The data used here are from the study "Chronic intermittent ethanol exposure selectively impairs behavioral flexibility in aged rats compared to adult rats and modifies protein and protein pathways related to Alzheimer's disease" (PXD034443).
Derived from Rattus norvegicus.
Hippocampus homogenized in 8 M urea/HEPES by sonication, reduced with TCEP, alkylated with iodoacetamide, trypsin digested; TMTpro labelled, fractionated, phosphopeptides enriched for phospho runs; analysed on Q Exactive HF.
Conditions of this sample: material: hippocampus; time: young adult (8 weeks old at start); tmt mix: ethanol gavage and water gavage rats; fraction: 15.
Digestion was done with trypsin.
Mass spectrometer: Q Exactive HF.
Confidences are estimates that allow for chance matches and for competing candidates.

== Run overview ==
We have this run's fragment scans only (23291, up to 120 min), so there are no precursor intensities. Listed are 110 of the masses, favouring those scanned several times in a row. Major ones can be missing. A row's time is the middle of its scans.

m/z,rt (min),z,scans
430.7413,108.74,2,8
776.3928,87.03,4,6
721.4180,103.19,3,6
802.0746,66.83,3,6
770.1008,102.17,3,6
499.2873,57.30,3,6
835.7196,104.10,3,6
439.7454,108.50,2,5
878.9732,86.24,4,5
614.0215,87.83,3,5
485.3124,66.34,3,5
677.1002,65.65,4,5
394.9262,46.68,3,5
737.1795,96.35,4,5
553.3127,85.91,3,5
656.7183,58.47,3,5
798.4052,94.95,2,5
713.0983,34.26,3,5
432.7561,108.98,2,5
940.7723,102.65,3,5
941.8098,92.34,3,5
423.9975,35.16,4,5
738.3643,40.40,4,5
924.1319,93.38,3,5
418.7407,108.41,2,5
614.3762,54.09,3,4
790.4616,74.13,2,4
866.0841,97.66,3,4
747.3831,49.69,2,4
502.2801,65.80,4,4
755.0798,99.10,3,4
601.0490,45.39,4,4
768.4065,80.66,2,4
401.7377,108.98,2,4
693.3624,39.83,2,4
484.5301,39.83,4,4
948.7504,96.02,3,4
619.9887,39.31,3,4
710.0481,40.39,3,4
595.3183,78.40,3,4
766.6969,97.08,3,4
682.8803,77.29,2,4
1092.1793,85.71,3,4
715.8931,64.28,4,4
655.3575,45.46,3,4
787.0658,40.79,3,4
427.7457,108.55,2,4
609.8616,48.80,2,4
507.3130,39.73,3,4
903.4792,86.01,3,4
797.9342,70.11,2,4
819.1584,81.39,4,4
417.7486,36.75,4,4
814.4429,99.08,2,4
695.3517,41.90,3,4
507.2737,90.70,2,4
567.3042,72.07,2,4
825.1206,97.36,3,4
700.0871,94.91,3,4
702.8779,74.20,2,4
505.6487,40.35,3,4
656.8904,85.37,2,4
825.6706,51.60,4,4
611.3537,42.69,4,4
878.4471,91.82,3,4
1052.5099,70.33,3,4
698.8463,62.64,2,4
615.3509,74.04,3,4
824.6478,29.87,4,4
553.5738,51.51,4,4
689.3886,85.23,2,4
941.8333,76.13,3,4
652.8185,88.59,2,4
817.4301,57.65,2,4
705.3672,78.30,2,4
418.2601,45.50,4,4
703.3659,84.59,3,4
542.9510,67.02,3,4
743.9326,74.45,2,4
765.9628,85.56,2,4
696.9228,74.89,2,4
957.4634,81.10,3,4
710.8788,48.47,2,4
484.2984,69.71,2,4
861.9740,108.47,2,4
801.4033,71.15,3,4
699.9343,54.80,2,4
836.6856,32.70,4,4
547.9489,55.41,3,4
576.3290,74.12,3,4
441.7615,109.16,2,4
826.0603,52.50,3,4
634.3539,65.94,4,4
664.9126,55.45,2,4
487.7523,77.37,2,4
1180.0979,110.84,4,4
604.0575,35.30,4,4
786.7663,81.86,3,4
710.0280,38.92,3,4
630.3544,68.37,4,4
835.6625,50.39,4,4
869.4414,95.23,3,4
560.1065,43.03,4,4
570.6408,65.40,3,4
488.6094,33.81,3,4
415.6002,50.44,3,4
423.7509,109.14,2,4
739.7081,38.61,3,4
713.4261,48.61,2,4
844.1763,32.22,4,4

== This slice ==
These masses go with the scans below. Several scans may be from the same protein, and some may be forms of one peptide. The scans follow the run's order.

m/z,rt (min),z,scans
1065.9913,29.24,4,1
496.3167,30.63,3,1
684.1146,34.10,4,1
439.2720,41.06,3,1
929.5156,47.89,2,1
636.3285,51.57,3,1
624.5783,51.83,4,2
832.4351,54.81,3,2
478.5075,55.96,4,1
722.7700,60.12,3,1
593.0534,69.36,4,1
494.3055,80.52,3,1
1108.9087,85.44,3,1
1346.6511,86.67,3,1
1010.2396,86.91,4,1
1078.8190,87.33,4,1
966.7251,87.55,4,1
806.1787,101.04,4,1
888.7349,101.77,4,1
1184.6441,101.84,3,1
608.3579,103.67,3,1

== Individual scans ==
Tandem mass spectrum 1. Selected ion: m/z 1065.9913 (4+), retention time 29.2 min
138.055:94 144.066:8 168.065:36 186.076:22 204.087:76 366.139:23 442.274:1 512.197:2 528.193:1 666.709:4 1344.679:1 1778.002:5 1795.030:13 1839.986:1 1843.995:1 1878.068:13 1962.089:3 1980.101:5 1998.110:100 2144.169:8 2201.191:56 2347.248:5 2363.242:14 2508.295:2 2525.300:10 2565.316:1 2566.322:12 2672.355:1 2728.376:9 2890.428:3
Annotated peaks: nothing assigned
Peptide: no confident match

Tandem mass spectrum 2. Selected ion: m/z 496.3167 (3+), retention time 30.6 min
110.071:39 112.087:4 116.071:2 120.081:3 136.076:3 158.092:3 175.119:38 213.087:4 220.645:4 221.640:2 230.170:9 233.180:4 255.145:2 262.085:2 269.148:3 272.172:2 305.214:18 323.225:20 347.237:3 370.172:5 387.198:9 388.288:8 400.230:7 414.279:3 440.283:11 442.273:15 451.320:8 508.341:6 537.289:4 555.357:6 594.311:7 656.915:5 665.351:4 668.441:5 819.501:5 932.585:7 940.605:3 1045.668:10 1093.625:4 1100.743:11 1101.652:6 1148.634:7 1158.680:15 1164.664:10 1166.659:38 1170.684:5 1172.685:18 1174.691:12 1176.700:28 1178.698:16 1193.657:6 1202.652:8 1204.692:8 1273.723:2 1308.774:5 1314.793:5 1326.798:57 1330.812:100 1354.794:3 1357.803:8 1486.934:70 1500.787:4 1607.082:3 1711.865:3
Annotated peaks: 110.07: immonium H, 112.09: immonium R-NH3, 158.09: y1-NH3+, 175.12: y1+, 221.64: b1++, 305.21: tag ion, 370.17: y3-NH3+, 387.20: y3+, 414.28: a1+, 442.27: b1+, 555.36: b2+, 656.92: b6++, 668.44: b3+, 819.50: y4+, 932.59: y5+, 1045.67: y6+, 1100.74: b4+, 1486.93: p+
Peptide: (+304.21)-HLLK(+304.21)PDR - probable, 90%; (+304.21)-HLIK(+304.21)PDR - outside chance, 10%
I/L variants: identical fragment masses.

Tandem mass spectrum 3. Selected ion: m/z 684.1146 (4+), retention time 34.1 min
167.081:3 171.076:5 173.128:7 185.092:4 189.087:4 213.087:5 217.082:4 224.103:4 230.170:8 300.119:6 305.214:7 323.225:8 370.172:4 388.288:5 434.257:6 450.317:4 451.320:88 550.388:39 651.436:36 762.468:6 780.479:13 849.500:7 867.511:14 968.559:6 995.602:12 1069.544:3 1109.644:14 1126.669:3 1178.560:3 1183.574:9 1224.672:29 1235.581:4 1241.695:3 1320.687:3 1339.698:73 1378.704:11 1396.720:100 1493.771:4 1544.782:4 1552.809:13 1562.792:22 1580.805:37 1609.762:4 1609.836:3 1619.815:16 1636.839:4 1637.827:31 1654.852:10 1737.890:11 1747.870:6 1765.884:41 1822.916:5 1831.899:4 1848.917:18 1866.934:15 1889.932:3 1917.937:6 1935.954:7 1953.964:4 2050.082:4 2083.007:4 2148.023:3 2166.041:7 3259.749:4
Annotated peaks: 167.08: PS-H2O internal, 171.08: TS-H2O internal, 185.09: PS internal, 189.09: TS internal, 217.08: SE internal, 305.21: tag ion, 370.17: PSGQ internal, 434.26: b1+, 451.32: y1+, 550.39: y2+, 651.44: y3+, 762.47: y4-H2O+, 780.48: y4+, 849.50: y5-H2O+, 867.51: y5+, 968.56: y6+, 995.60: b3+, 1109.64: b4+, 1224.67: b5+, 1320.69: y10-NH3+, 1339.70: b6+, 1378.70: b7-H2O+, 1396.72: b7+, 1493.77: b8+, 1552.81: a9+, 1562.79: b9-H2O+, 1580.81: b9+, 1609.84: a10+, 1619.82: b10-H2O+, 1637.83: b10+, 1737.89: a11+, 1747.87: b11-H2O+, 1765.88: b11+, 1848.92: b12-H2O+, 1866.93: b12+, 1935.95: b13-H2O+, 1953.96: b13+, 2083.01: b14+, 2166.04: b15-H2O+
Peptide: (+304.21)-EEK(+304.21)NDDGPSGQTSETVK(+304.21) - secure, 99%

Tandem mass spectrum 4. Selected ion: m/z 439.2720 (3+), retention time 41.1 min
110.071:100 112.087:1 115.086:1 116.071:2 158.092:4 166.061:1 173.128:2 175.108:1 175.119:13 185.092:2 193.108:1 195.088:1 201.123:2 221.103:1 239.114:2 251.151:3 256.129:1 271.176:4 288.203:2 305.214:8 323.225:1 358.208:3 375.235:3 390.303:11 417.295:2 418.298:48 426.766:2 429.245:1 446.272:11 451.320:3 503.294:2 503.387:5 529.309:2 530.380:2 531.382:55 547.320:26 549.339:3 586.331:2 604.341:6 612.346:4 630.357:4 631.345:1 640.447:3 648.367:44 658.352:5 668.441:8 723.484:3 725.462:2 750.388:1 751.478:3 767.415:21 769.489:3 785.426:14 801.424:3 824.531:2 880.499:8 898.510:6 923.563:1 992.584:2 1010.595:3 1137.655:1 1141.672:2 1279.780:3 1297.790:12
Annotated peaks: 110.07: immonium H, 112.09: immonium R-NH3, 158.09: y1-NH3+, 173.13: SL-CO internal, 175.12: y1+, 201.12: SL internal, 221.10: HT-H2O internal, 239.11: HT internal, 251.15: LH internal, 271.18: y2-NH3+, 288.20: y2+, 305.21: tag ion, 358.21: y3-NH3+, 375.24: y3+, 390.30: a1+, 418.30: b1+, 426.77: b5-H2O++, 429.25: y4-NH3+, 446.27: y4+, 503.39: a2+, 529.31: y5-H2O+, 531.38: b2+, 547.32: y5+, 630.36: y6-H2O+, 631.35: y6-NH3+, 640.45: a3+, 648.37: y6+, 668.44: b3+, 751.48: b4-H2O+, 767.42: y7-H2O+, 769.49: b4+, 785.43: y7+, 880.50: y8-H2O+, 898.51: y8+, 923.56: b6-H2O+, 1010.60: b7-H2O+
Peptide: (+304.21)-LLHTTASLR - secure, 99%

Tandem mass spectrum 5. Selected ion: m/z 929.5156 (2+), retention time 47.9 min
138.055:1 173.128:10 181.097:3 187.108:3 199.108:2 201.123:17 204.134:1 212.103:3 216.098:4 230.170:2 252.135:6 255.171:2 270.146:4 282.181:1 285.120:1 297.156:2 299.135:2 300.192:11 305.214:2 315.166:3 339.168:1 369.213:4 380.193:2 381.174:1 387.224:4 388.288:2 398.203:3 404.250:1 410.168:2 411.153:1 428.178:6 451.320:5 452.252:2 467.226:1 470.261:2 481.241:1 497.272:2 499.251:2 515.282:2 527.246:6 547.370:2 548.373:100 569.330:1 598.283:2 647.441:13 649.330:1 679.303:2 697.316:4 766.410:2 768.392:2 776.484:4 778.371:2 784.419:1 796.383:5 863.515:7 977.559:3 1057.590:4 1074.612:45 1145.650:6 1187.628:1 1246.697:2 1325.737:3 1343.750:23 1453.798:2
Annotated peaks: 173.13: a2+, 181.10: PT-H2O internal, 187.11: VS internal, 199.11: PT internal, 201.12: b2+, 212.10: PN internal, 216.10: SQ internal, 252.14: PTA-H2O internal, 270.15: PTA internal, 282.18: b3-H2O+, 297.16: VSQ-H2O internal, 299.14: PNS internal, 300.19: b3+, 305.21: tag ion, 315.17: VSQ internal, 369.21: b4-H2O+, 387.22: b4+, 398.20: QPTA internal, 428.18: PNSE internal, 451.32: y1+, 481.24: PTAPN internal, 497.27: b5-H2O+, 515.28: b5+, 527.25: PNSEV internal, 548.37: y2+, 647.44: y3+, 766.41: b8-H2O+, 776.48: y4+, 784.42: b8+, 863.52: y5+, 977.56: y6+, 1057.59: y7-NH3+, 1074.61: y7+, 1145.65: y8+, 1246.70: y9+, 1325.74: y10-H2O+, 1343.75: y10+, 1453.80: y11-H2O+
Peptide: SLVSQPTAPNSEVPK(+304.21) - secure, 99%

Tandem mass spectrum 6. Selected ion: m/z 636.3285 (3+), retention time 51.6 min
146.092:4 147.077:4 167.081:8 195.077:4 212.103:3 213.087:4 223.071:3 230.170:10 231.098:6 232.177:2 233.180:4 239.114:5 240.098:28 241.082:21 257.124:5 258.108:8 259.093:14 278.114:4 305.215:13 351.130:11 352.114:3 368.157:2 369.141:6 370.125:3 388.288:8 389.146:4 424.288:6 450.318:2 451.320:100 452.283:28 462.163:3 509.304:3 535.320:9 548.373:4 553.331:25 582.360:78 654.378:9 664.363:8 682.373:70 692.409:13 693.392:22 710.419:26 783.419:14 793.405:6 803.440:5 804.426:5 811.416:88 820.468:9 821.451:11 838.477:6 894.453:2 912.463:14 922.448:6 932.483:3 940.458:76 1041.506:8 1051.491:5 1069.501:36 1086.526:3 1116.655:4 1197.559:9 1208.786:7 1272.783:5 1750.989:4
Annotated peaks: 213.09: TE-H2O internal, 231.10: TE internal, 240.10: EQ-H2O internal, 241.08: EE-H2O internal, 257.12: QQ internal, 258.11: EQ internal, 259.09: EE internal, 305.22: tag ion, 424.29: a1+, 451.32: y1+, 452.28: b1+, 535.32: b2-H2O+, 553.33: b2+, 582.36: y2+, 654.38: a3+, 664.36: b3-H2O+, 682.37: b3+, 692.41: y3-H2O+, 693.39: y3-NH3+, 710.42: y3+, 783.42: a4+, 793.41: b4-H2O+, 811.42: b4+, 820.47: y4-H2O+, 821.45: y4-NH3+, 838.48: y4+, 912.46: a5+, 922.45: b5-H2O+, 940.46: b5+, 1041.51: a6+, 1051.49: b6-H2O+, 1069.50: b6+, 1197.56: b7+
Peptide: (+304.21)-FTEEEEQQMK(+304.21) - secure, 99%

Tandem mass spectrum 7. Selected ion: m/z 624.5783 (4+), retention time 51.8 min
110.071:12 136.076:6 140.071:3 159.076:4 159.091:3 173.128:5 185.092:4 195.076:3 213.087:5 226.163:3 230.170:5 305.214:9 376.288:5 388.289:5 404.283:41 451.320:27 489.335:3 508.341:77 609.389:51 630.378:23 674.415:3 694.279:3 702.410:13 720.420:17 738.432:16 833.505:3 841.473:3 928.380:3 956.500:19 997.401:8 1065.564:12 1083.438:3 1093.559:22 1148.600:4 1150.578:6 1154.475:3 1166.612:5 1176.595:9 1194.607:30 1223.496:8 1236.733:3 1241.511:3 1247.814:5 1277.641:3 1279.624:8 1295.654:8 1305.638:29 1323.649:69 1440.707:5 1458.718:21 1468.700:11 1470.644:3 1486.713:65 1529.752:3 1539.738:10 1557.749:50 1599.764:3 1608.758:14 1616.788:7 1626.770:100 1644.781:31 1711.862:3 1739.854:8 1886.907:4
Annotated peaks: 110.07: immonium H, 136.08: immonium Y, 159.08: AS internal, 226.16: y1++, 305.21: tag ion, 376.29: a1+, 404.28: b1+, 451.32: y1+, 508.34: y2+, 609.39: y3+, 630.38: b3+, 694.28: PNN(+0.98)HTE internal, 720.42: y4-H2O+, 738.43: y4+, 833.51: y5-H2O+, 841.47: b5+, 956.50: b6+, 1065.56: a7+, 1093.56: b7+, 1166.61: a8+, 1176.60: b8-H2O+, 1194.61: b8+, 1295.65: a9+, 1305.64: b9-H2O+, 1323.65: b9+, 1458.72: a10+, 1468.70: b10-H2O+, 1486.71: b10+, 1529.75: a11+, 1539.74: b11-H2O+, 1557.75: b11+, 1616.79: a12+, 1626.77: b12-H2O+, 1644.78: b12+, 1739.85: b13-H2O+, 1886.91: b14+
Peptide: (+304.21)-VPEPNN(+0.98)HTEYASIETGK(+304.21) - probable, 95%

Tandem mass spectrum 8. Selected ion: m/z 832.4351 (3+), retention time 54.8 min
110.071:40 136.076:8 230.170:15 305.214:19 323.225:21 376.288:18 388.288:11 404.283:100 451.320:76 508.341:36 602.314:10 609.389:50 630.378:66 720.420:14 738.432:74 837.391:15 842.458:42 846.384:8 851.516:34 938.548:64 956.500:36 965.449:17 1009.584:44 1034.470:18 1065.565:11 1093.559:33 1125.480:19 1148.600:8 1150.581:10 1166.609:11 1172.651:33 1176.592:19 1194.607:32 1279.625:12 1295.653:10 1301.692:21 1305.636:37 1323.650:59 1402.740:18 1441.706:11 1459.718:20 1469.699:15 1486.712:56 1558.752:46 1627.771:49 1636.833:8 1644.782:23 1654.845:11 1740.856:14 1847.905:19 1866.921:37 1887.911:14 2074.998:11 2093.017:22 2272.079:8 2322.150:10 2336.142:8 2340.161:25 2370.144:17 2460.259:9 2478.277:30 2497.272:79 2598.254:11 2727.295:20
Same neutral mass as scan 7, at another charge, but 3 min later. A modification may sit on another residue here, which would move the fragments between the two sites. Shared peaks include that scan's b8+, b9+, b10+, b12+, y1+, y2+, y3+ and y4+.
Annotated peaks: 110.07: immonium H, 136.08: immonium Y, 305.21: tag ion, 376.29: a1+, 404.28: b1+, 451.32: y1+, 508.34: y2+, 609.39: y3+, 630.38: b3+, 720.42: y4-H2O+, 738.43: y4+, 842.46: b5+, 851.52: y5+, 938.55: y6+, 956.50: b6+, 1009.58: y7+, 1065.57: a7+, 1093.56: b7+, 1166.61: a8+, 1172.65: y8+, 1176.59: b8-H2O+, 1194.61: b8+, 1295.65: a9+, 1301.69: y9+, 1305.64: b9-H2O+, 1323.65: b9+, 1402.74: y10+, 1469.70: b10-NH3+, 1486.71: b10+, 1644.78: b12+, 1847.91: y14-H2O+, 2075.00: y16-NH3+
Peptide: (+304.21)-VPEPN(+0.98)NHTEYASIETGK(+304.21) - probable, 95%

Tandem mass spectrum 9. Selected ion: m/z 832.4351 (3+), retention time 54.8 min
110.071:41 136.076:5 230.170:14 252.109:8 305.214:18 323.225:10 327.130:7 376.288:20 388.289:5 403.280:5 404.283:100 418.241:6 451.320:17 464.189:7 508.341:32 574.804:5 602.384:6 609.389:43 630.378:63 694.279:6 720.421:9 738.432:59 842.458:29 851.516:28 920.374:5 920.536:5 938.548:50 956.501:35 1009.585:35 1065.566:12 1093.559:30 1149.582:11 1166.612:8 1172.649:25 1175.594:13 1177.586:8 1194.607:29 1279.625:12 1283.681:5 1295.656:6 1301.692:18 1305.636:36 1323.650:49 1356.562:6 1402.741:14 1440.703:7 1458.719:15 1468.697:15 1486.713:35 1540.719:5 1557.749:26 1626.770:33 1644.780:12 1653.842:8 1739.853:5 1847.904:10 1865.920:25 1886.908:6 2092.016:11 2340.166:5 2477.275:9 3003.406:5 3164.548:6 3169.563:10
Same precursor as scan 8 and at about the same time. The peaks in common include scan 8's y3+, y4+, y5+, y6+, y7+, y8+, y9+ and y10+.
Annotated peaks: 110.07: immonium H, 136.08: immonium Y, 252.11: NH internal, 305.21: tag ion, 327.13: PN(+0.98)N internal, 376.29: a1+, 404.28: b1+, 451.32: y1+, 464.19: PN(+0.98)NH internal, 508.34: y2+, 602.38: a3+, 609.39: y3+, 630.38: b3+, 694.28: PN(+0.98)NHTE internal, 720.42: y4-H2O+, 738.43: y4+, 842.46: b5+, 851.52: y5+, 920.54: y6-H2O+, 938.55: y6+, 956.50: b6+, 1009.59: y7+, 1065.57: a7+, 1093.56: b7+, 1166.61: a8+, 1172.65: y8+, 1177.59: b8-NH3+, 1194.61: b8+, 1283.68: y9-H2O+, 1295.66: a9+, 1301.69: y9+, 1305.64: b9-H2O+, 1323.65: b9+, 1402.74: y10+, 1458.72: a10+, 1468.70: b10-H2O+, 1486.71: b10+, 1540.72: b11-NH3+, 1557.75: b11+, 1626.77: b12-H2O+, 1644.78: b12+, 1653.84: y12+, 1739.85: b13-H2O+, 1847.90: y14-H2O+, 1865.92: y14+, 1886.91: b14+, 2092.02: y16+
Peptide: (+304.21)-VPEPN(+0.98)NHTEYASIETGK(+304.21) - secure, 98%

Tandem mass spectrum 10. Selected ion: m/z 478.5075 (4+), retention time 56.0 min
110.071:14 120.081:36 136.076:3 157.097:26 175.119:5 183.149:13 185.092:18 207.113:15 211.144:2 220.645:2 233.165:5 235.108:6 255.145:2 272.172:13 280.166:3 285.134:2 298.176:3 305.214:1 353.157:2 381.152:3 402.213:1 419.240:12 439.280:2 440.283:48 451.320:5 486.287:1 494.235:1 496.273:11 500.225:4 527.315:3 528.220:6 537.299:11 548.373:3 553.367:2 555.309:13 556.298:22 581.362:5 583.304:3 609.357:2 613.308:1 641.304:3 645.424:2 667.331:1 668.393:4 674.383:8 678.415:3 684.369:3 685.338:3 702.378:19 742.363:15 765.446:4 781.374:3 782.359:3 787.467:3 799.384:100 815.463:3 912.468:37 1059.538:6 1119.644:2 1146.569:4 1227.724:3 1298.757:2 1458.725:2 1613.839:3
Annotated peaks: 110.07: immonium H, 120.08: immonium F, 136.08: immonium Y, 175.12: y1+, 183.15: PI-CO internal, 207.11: SF-CO internal, 211.14: PI internal, 235.11: SF internal, 255.15: y2-NH3+, 272.17: y2+, 285.13: HF internal, 305.21: tag ion, 381.15: GGEH internal, 402.21: y3-NH3+, 419.24: y3+, 556.30: y4+, 667.33: y5-H2O+, 685.34: y5+, 742.36: y6+, 765.45: b4+, 781.37: y7-H2O+, 782.36: y7-NH3+, 799.38: y7+, 912.47: y8+, 1059.54: y9+, 1146.57: y10+
Peptide: (+304.21)-SPIYSFIGGEHFPR - secure, 99%

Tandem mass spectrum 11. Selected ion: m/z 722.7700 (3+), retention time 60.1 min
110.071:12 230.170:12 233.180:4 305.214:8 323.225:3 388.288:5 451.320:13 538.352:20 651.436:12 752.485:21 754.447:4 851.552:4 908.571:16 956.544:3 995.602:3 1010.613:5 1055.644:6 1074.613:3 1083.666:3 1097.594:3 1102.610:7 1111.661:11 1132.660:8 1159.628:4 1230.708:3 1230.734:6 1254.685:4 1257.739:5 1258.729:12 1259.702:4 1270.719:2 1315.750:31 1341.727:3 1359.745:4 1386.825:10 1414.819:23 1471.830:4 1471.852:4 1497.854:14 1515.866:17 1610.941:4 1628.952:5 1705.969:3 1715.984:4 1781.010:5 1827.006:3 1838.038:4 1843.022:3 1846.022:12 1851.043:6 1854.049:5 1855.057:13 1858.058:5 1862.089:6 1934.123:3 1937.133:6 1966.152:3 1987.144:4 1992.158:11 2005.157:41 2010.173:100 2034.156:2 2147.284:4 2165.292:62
Annotated peaks: 305.21: tag ion, 451.32: y1+, 538.35: y2+, 651.44: y3+, 752.49: y4+, 851.55: y5+, 908.57: y6+, 1010.61: b4+, 1055.64: y7+, 1083.67: a5+, 1111.66: b5+, 1230.73: a6+, 1257.74: y9+, 1258.73: b6+, 1315.75: b7+, 1386.83: a8+, 1414.82: b8+, 1497.85: b9-H2O+, 1515.87: b9+, 1610.94: b10-H2O+, 1628.95: b10+, 1715.98: b11+
Peptide: (+304.21)-GK(+304.21)DTTFGVTLSK(+304.21) - secure, 99%

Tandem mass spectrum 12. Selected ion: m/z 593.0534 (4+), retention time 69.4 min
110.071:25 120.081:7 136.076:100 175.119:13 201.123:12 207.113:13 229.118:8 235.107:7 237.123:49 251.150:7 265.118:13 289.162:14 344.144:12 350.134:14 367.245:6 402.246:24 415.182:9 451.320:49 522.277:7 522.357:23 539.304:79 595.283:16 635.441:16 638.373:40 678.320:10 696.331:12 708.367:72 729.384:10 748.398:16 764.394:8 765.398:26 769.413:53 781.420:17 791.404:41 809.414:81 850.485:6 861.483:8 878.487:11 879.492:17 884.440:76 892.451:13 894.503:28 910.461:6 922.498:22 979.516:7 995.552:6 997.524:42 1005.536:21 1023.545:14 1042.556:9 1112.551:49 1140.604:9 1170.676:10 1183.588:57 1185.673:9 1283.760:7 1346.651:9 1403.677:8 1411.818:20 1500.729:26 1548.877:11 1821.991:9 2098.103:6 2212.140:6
Annotated peaks: 110.07: immonium H, 136.08: immonium Y, 175.12: y1+, 201.12: DL-CO internal, 207.11: YA-CO internal, 229.12: DL internal, 235.11: YA internal, 237.12: TY-CO internal, 251.15: HL internal, 265.12: TY internal, 289.16: y2+, 344.14: DLD internal, 350.13: YAD internal, 367.25: b3+, 402.25: y3+, 415.18: ADLD internal, 522.28: y4-NH3+, 539.30: y4+, 595.28: PRPED internal, 638.37: y5+, 696.33: PRPEDT internal, 708.37: b6+, 769.41: y6+, 781.42: a7+, 791.40: b7-H2O+, 809.41: b7+, 884.44: y7+, 894.50: a8+, 922.50: b8+, 979.52: y8-H2O+, 995.55: a9+, 997.52: y8+, 1005.54: b9-H2O+, 1023.55: b9+, 1112.55: y9+, 1183.59: y10+, 1346.65: y11+
Peptide: LPRPEDTLTYADLDMVHLNR - secure, 99%

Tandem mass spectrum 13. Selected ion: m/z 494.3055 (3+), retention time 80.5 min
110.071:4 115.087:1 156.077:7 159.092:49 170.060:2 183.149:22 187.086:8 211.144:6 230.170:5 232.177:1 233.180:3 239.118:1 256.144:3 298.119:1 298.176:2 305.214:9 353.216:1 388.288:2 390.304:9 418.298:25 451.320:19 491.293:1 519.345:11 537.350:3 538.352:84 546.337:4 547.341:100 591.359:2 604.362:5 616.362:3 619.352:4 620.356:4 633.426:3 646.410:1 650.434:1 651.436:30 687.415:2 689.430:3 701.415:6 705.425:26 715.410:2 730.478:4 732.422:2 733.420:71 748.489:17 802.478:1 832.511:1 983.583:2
Annotated peaks: 159.09: immonium W, 183.15: PL-CO internal, 211.14: PL internal, 298.18: PLS internal, 305.21: tag ion, 390.30: a1+, 418.30: b1+, 451.32: y1+, 519.35: a2+, 538.35: y2+, 547.34: b2+, 633.43: y3-H2O+, 651.44: y3+, 705.43: a3+, 715.41: b3-H2O+, 730.48: y4-H2O+, 733.42: b3+, 748.49: y4+
Peptide: (+304.21)-LEWPLSK(+304.21) - secure, 99%

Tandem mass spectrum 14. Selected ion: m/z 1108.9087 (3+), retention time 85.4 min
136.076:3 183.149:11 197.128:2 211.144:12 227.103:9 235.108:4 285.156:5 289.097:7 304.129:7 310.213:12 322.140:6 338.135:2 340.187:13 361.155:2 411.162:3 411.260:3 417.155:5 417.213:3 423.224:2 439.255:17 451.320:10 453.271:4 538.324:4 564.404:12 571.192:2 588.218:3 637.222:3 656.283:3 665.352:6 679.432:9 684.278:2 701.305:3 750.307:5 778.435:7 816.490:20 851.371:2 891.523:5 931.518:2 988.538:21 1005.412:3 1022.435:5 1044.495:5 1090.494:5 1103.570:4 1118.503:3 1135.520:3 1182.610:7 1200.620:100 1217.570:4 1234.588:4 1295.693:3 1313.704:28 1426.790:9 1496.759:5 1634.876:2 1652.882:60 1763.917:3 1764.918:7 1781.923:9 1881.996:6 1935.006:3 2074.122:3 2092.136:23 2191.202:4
Annotated peaks: 136.08: immonium Y, 183.15: PI-CO internal, 197.13: VP internal, 211.14: PI internal, 227.10: EP internal, 235.11: b2+, 285.16: NGI internal, 289.10: C(+57.02)Q internal, 304.13: b3-H2O+, 310.21: IVP internal, 322.14: b3+, 340.19: PEI internal, 361.16: SIC(+57.02) internal, 417.16: C(+57.02)QQ internal, 417.21: b4-H2O+, 439.26: PIVE internal, 451.32: y1+, 453.27: PEIL internal, 564.40: y2+, 637.22: PDGDHD internal, 665.35: PIVEPE internal, 679.43: y3+, 816.49: y4+, 851.37: b7+, 931.52: y5+, 988.54: y6+, 1005.41: b9-NH3+, 1022.44: b9+, 1103.57: y7+, 1118.50: b10-NH3+, 1135.52: b10+, 1182.61: y8-H2O+, 1200.62: y8+, 1217.57: b11-NH3+, 1234.59: b11+, 1295.69: y9-H2O+, 1313.70: y9+, 1426.79: y10+, 1634.88: y12-H2O+, 1652.88: y12+, 1763.92: y13-H2O+, 1781.92: y13+
Peptide: YASIC(+57.02)QQNGIVPIVEPEILPDGDHDLK(+304.21) - secure, 99%

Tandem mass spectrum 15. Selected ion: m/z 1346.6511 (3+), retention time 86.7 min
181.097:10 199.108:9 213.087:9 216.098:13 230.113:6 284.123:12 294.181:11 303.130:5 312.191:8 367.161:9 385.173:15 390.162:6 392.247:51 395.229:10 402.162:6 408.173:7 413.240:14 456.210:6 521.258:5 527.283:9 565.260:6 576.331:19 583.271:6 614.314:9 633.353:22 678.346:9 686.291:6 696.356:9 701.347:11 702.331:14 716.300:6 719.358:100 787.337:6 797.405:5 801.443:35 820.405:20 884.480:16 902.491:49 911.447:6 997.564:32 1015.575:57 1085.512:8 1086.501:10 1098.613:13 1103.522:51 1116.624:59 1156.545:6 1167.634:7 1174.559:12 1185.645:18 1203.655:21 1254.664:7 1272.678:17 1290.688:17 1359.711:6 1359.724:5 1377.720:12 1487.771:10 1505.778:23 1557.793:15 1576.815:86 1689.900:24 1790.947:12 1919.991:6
Annotated peaks: 181.10: TP-H2O internal, 199.11: TP internal, 213.09: PD internal, 216.10: SQ internal, 230.11: TQ internal, 284.12: APD internal, 294.18: PTL-H2O internal, 303.13: SSQ internal, 312.19: PTL internal, 385.17: PDAT internal, 390.16: y4-H2O+, 392.25: b1+, 402.16: TGQD internal, 408.17: y4+, 413.24: TPTL internal, 521.26: y5+, 527.28: PTLTN internal, 576.33: b3+, 583.27: PDATPT internal, 614.31: PTLTNS internal, 633.35: b4+, 701.35: y7-H2O+, 702.33: y7-NH3+, 719.36: y7+, 801.44: b6+, 820.41: y8+, 884.48: b7-H2O+, 902.49: b7+, 997.56: b8-H2O+, 1015.58: b8+, 1085.51: y11-H2O+, 1086.50: y11-NH3+, 1098.61: b9-H2O+, 1103.52: y11+, 1116.62: b9+, 1156.55: y12-H2O+, 1174.56: y12+, 1185.65: b10-H2O+, 1203.66: b10+, 1272.68: b11-H2O+, 1290.69: b11+, 1359.71: b12-H2O+, 1377.72: b12+, 1487.77: b13-H2O+, 1505.78: b13+, 1576.82: b14+, 1689.90: b15+, 1790.95: b16+, 1919.99: b17+
Peptide: (+304.21)-SPSGPATLTSSSQALTETQTGQDWQAPDATPTLTNSS - secure, 99%

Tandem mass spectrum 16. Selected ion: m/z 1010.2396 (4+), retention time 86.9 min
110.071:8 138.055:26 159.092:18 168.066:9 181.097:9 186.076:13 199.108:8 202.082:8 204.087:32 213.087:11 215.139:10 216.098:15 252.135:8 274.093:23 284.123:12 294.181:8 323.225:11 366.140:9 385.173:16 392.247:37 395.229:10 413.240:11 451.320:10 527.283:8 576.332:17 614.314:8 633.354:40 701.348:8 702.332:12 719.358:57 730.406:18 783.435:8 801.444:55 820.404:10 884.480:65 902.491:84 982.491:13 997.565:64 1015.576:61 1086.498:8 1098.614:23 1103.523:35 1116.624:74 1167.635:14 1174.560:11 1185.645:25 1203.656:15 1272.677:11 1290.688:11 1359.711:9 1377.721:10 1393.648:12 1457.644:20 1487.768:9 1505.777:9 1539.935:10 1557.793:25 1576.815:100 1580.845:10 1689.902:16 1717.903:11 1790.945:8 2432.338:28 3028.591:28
The same neutral mass as scan 15, in a different charge state and at about the same time. Recurring here: that scan's b13+, b14+, b15+, b16+, y7+, y8+, y11+ and y12+.
Annotated peaks: 159.09: immonium W, 181.10: TP-H2O internal, 199.11: TP internal, 202.08: NS internal, 213.09: PD internal, 215.14: TL internal, 216.10: SQ internal, 284.12: APD internal, 385.17: PDAT internal, 392.25: b1+, 413.24: TPTL internal, 527.28: PTLTN internal, 576.33: b3+, 614.31: PTLTNS internal, 633.35: b4+, 701.35: y7-H2O+, 702.33: y7-NH3+, 719.36: y7+, 730.41: b5+, 783.44: b6-H2O+, 801.44: b6+, 820.40: y8+, 884.48: b7-H2O+, 902.49: b7+, 997.57: b8-H2O+, 1015.58: b8+, 1086.50: y11-NH3+, 1098.61: b9-H2O+, 1103.52: y11+, 1116.62: b9+, 1174.56: y12+, 1185.65: b10-H2O+, 1203.66: b10+, 1272.68: b11-H2O+, 1290.69: b11+, 1359.71: b12-H2O+, 1377.72: b12+, 1487.77: b13-H2O+, 1505.78: b13+, 1576.82: b14+, 1689.90: b15+, 1790.95: b16+
Peptide: (+304.21)-SPSGPATLTSSSQALTETQTGQDWQAPDATPTLTNSS - secure, 99%

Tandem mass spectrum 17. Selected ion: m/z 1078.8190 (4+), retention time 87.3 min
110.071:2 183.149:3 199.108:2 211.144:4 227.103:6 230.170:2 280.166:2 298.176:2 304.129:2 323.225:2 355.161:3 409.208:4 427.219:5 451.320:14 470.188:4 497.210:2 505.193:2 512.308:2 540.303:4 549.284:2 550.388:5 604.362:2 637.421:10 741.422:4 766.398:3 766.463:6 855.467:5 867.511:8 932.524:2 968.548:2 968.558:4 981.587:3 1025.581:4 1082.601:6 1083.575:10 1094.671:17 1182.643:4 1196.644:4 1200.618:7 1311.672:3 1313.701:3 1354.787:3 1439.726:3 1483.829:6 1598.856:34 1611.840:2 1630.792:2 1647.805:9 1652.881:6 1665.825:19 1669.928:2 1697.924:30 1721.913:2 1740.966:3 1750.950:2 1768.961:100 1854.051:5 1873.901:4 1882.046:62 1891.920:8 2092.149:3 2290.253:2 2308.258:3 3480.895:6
Annotated peaks: 183.15: LP-CO internal, 199.11: PE-CO internal, 211.14: LP internal, 227.10: PE internal, 280.17: PLS-H2O internal, 298.18: PLS internal, 355.16: PEQ internal, 427.22: PLSE internal, 451.32: y1+, 470.19: PEQD internal, 505.19: PYED internal, 540.30: PLSEL internal, 549.28: b2+, 550.39: y2+, 637.42: y3+, 766.46: y4+, 867.51: y5+, 932.52: b11-H2O++, 968.56: y6+, 981.59: b3+, 1025.58: y7+, 1082.60: y8+, 1094.67: b4+, 1196.64: y9+, 1311.67: y10+, 1354.79: b6+, 1439.73: y11+, 1483.83: b7+, 1598.86: b8+, 1647.81: y13-H2O+, 1665.83: y13+, 1669.93: a9+, 1697.92: b9+, 1740.97: a10+, 1750.95: b10-H2O+, 1768.96: b10+, 1854.05: a11+, 1873.90: y15-H2O+, 1882.05: b11+, 1891.92: y15+, 2290.25: b15-H2O+, 2308.26: b15+
Peptide: (+304.21)-EDK(+304.21)LPYEDVAIPLSELPEPEQDNGGTTESVK(+304.21) - secure, 99%

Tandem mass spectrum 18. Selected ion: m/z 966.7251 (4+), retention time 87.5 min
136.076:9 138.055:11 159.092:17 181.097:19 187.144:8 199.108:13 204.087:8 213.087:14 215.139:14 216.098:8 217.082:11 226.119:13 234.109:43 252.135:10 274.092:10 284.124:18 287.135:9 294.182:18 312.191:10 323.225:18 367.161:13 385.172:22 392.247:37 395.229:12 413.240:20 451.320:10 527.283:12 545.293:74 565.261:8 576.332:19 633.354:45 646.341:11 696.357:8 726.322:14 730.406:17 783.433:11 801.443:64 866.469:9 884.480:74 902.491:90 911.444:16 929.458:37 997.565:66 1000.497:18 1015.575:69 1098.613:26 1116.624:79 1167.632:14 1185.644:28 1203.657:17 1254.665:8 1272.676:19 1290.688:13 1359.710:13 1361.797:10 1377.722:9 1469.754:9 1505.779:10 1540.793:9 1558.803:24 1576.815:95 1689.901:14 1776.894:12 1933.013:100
Compared with scan 16, this peptide measures about 174.06 Da lighter. Shared peaks include that scan's b8+, b9+, b10+, b11+, b12+, b13+, b14+ and b15+. Moved by the same mass: scan 16's y7+ to 545.29 (y5+ here), y8+ to 646.34 (y6+ here), y11+ to 929.46 (y9+ here), y12+ to 1000.50 (y10+ here).
Annotated peaks: 159.09: immonium W, 181.10: TP-H2O internal, 187.14: TL-CO internal, 199.11: TP internal, 213.09: PD internal, 215.14: TL internal, 216.10: y2-H2O+, 217.08: y2-NH3+, 226.12: GPA internal, 234.11: y2+, 284.12: APD internal, 287.14: SQA internal, 294.18: PTL-H2O internal, 312.19: PTL internal, 385.17: PDAT internal, 392.25: b1+, 413.24: TPTL internal, 527.28: y5-H2O+, 545.29: y5+, 576.33: b3+, 633.35: b4+, 646.34: y6+, 730.41: b5+, 783.43: b6-H2O+, 801.44: b6+, 884.48: b7-H2O+, 902.49: b7+, 911.44: y9-H2O+, 929.46: y9+, 997.57: b8-H2O+, 1000.50: y10+, 1015.58: b8+, 1098.61: b9-H2O+, 1116.62: b9+, 1185.64: b10-H2O+, 1203.66: b10+, 1272.68: b11-H2O+, 1290.69: b11+, 1359.71: b12-H2O+, 1377.72: b12+, 1505.78: b13+, 1558.80: b14-H2O+, 1576.82: b14+, 1689.90: b15+
Peptide: (+304.21)-SPSGPATLTSSSQALTETQTGQDWQAPDATPTLTN - secure, 99%

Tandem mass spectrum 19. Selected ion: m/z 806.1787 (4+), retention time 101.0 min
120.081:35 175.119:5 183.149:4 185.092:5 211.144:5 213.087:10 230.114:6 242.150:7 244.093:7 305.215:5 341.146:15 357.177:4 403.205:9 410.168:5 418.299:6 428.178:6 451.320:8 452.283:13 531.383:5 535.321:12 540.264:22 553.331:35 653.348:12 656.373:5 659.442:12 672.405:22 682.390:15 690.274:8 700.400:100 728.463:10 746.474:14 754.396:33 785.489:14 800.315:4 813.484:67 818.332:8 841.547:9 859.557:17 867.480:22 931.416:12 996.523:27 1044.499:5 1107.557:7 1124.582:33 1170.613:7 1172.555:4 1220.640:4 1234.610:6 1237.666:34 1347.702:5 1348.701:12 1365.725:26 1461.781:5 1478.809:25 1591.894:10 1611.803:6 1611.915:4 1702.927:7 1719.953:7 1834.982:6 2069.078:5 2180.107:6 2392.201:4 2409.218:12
Annotated peaks: 120.08: immonium F, 175.12: y1+, 183.15: IP-CO internal, 185.09: PD-CO internal, 211.14: IP internal, 213.09: PD internal, 242.15: QL internal, 244.09: DQ internal, 305.22: tag ion, 341.15: PDQ internal, 357.18: DQL internal, 403.21: y3+, 428.18: PDQS internal, 452.28: b1+, 535.32: b2-H2O+, 540.26: y4+, 553.33: b2+, 653.35: y5+, 672.41: a3+, 682.39: b3-H2O+, 690.27: PDQSFD internal, 700.40: b3+, 754.40: y6+, 785.49: a4+, 813.48: b4+, 867.48: y7+, 996.52: y8+, 1107.56: y9-NH3+, 1124.58: y9+, 1220.64: y10-NH3+, 1237.67: y10+, 1347.70: y11-H2O+, 1348.70: y11-NH3+, 1365.73: y11+, 1461.78: y12-NH3+, 1478.81: y12+, 1591.89: y13+, 1702.93: y14-NH3+, 1719.95: y14+, 1834.98: y15+, 2069.08: y17+, 2180.11: y18-NH3+, 2392.20: y20-NH3+, 2409.22: y20+
Peptide: (+304.21)-FTFIPDQSFDQLLQLQEITLHNNR - secure, 99%

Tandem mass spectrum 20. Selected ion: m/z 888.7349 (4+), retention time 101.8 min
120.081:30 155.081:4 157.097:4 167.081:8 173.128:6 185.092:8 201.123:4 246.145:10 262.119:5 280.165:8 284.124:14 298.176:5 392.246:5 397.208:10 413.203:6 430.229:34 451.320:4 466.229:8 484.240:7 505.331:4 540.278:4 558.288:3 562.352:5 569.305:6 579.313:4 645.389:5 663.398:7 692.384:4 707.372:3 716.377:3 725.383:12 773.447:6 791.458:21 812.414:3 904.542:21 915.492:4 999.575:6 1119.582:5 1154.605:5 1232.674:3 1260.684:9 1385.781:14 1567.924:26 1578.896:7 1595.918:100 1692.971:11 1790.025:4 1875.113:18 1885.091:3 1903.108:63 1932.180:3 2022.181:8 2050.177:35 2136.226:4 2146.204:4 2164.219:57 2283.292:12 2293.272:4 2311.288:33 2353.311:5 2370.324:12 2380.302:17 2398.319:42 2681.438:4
Annotated peaks: 120.08: immonium F, 155.08: PG internal, 157.10: SP-CO internal, 167.08: SP-H2O internal, 173.13: LS-CO internal, 185.09: SP internal, 201.12: LS internal, 246.15: y2+, 262.12: FN internal, 280.17: PSL-H2O internal, 284.12: PGE internal, 298.18: PSL internal, 392.25: b1+, 397.21: PGEL internal, 413.20: y4-NH3+, 430.23: y4+, 484.24: PGELS internal, 505.33: b2+, 540.28: y5-H2O+, 558.29: y5+, 562.35: b3+, 569.31: PPLFN internal, 645.39: b4-H2O+, 663.40: b4+, 692.38: PNNRPL internal, 716.38: PPLFNF internal, 773.45: b5-H2O+, 791.46: b5+, 904.54: b6+, 1154.61: y11+, 1385.78: b10+, 1567.92: a12+, 1578.90: b12-NH3+, 1595.92: b12+, 1692.97: b13+, 1790.03: b14+, 1875.11: a15+, 1885.09: b15-H2O+, 1903.11: b15+, 2022.18: a16+, 2050.18: b16+, 2136.23: a17+, 2146.20: b17-H2O+, 2164.22: b17+, 2283.29: a18+, 2293.27: b18-H2O+, 2311.29: b18+, 2370.32: a19+, 2380.30: b19-H2O+, 2398.32: b19+, 2681.44: b22+
Peptide: (+304.21)-SLGTQLPNNRPLPPLFNFSPGELSIQPSLN - secure, 99%

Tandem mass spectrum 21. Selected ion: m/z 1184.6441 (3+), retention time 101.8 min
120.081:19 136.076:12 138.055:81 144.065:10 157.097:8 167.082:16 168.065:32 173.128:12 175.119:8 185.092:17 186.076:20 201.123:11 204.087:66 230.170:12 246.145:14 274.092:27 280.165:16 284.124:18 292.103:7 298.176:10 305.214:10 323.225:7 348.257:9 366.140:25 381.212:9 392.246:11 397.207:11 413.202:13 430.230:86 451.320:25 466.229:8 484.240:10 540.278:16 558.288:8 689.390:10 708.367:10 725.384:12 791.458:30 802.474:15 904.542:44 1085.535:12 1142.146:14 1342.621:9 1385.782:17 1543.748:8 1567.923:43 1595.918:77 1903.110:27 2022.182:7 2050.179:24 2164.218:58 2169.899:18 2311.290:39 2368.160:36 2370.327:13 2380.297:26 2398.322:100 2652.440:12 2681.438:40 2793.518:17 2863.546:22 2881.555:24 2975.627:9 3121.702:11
The same neutral mass as scan 20, at another charge and at about the same time. The peaks in common include scan 20's b16+, b17+, b18+, b19+, b22+, y2+, y4+ and y5+.
Annotated peaks: 120.08: immonium F, 157.10: SP-CO internal, 167.08: SP-H2O internal, 173.13: LS-CO internal, 185.09: SP internal, 201.12: LS internal, 246.15: y2+, 280.17: PSL-H2O internal, 284.12: PGE internal, 298.18: PSL internal, 305.21: tag ion, 392.25: b1+, 397.21: PGEL internal, 413.20: y4-NH3+, 430.23: y4+, 484.24: PGELS internal, 540.28: y5-H2O+, 558.29: y5+, 791.46: b5+, 904.54: b6+, 1385.78: b10+, 1567.92: a12+, 1595.92: b12+, 1903.11: b15+, 2022.18: a16+, 2050.18: b16+, 2164.22: b17+, 2311.29: b18+, 2370.33: a19+, 2380.30: b19-H2O+, 2398.32: b19+, 2681.44: b22+, 2863.55: b24-H2O+, 2881.56: b24+
Peptide: (+304.21)-SLGTQLPNNRPLPPLFNFSPGELSIQPSLN - secure, 99%

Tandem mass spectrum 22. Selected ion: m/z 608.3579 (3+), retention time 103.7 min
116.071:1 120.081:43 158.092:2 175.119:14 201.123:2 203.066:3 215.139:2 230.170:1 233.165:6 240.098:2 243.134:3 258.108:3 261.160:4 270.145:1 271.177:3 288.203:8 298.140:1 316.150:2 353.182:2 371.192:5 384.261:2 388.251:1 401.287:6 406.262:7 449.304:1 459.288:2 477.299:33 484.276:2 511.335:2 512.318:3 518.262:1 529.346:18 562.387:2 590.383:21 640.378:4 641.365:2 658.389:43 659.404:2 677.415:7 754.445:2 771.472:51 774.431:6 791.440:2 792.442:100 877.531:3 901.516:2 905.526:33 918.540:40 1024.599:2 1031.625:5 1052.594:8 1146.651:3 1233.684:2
Annotated peaks: 120.08: immonium F, 158.09: y1-NH3+, 175.12: y1+, 201.12: LS internal, 203.07: SD internal, 215.14: LE-CO internal, 233.17: LF-CO internal, 240.10: EQ-H2O internal, 243.13: LE internal, 258.11: EQ internal, 261.16: LF internal, 271.18: y2-NH3+, 288.20: y2+, 298.14: LSD-H2O internal, 316.15: LSD internal, 353.18: LEQ-H2O internal, 371.19: LEQ internal, 384.26: y3-NH3+, 401.29: y3+, 406.26: b1+, 449.30: a2+, 459.29: b2-H2O+, 477.30: b2+, 484.28: LEQL internal, 511.34: y4-H2O+, 512.32: y4-NH3+, 518.26: FLEQ internal, 529.35: y4+, 562.39: a3+, 590.38: b3+, 640.38: y5-H2O+, 641.37: y5-NH3+, 658.39: y5+, 659.40: b4-H2O+, 677.42: b4+, 754.45: y6-NH3+, 771.47: y6+, 774.43: b5-H2O+, 792.44: b5+, 877.53: a6+, 901.52: y7-NH3+, 905.53: b6+, 918.54: y7+, 1024.60: a7+, 1031.63: y8+, 1052.59: b7+, 1146.65: y9+, 1233.68: y10+
Peptide: (+304.21)-TALSDLFLEQLLR - secure, 99%

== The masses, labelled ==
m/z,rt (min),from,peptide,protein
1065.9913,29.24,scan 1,no label,-
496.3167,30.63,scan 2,(+304.21)-HLLK(+304.21)PDR,Agap2 (or a close relative)
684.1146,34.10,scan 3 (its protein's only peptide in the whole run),(+304.21)-EEK(+304.21)NDDGPSGQTSETVK(+304.21),Sltm (rests on one peptide)
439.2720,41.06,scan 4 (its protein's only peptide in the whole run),(+304.21)-LLHTTASLR,Cd200 (rests on one peptide)
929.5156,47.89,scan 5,SLVSQPTAPNSEVPK(+304.21),Farp1
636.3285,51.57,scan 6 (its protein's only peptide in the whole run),(+304.21)-FTEEEEQQMK(+304.21),Prodh (rests on one peptide)
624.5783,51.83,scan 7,(+304.21)-VPEPNN(+0.98)HTEYASIETGK(+304.21),Sirpa
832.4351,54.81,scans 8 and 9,(+304.21)-VPEPN(+0.98)NHTEYASIETGK(+304.21),Sirpa
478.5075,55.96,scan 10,(+304.21)-SPIYSFIGGEHFPR,Sirpa
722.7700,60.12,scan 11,(+304.21)-GK(+304.21)DTTFGVTLSK(+304.21),Omg
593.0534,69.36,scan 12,LPRPEDTLTYADLDMVHLNR,Sirpa
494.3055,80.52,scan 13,(+304.21)-LEWPLSK(+304.21),Glod4
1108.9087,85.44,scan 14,YASIC(+57.02)QQNGIVPIVEPEILPDGDHDLK(+304.21),Aldoa (or a close relative)
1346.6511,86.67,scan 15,(+304.21)-SPSGPATLTSSSQALTETQTGQDWQAPDATPTLTNSS,Gsk3a
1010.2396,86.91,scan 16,(+304.21)-SPSGPATLTSSSQALTETQTGQDWQAPDATPTLTNSS,Gsk3a
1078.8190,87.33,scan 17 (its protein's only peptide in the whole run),(+304.21)-EDK(+304.21)LPYEDVAIPLSELPEPEQDNGGTTESVK(+304.21),Anapc13 (rests on one peptide)
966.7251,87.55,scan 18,(+304.21)-SPSGPATLTSSSQALTETQTGQDWQAPDATPTLTN,Gsk3a
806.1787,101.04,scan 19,(+304.21)-FTFIPDQSFDQLLQLQEITLHNNR,Omg
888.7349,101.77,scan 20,(+304.21)-SLGTQLPNNRPLPPLFNFSPGELSIQPSLN,Gsk3a
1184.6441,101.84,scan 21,(+304.21)-SLGTQLPNNRPLPPLFNFSPGELSIQPSLN,Gsk3a
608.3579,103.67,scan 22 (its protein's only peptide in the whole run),(+304.21)-TALSDLFLEQLLR,Mpp1 (rests on one peptide)

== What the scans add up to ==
- Scans 7, 8, 9, 10 and 12: 3 peptides of Tyrosine-protein phosphatase non-receptor type substrate 1 (Sirpa, P97710). These scans cover residues 77-90 and 451-487 of its 509 residues.
- Scans 11 and 19: 2 peptides of Oligodendrocyte-myelin glycoprotein (Omg, F7EYB9). These scans cover residues 206-229 and 312-323 of its 443 residues.
- Scans 15, 16, 18, 20 and 21: 3 peptides of Glycogen synthase kinase-3 alpha (Gsk3a, P18265). These scans cover residues 408-437 and 447-483 of its 483 residues.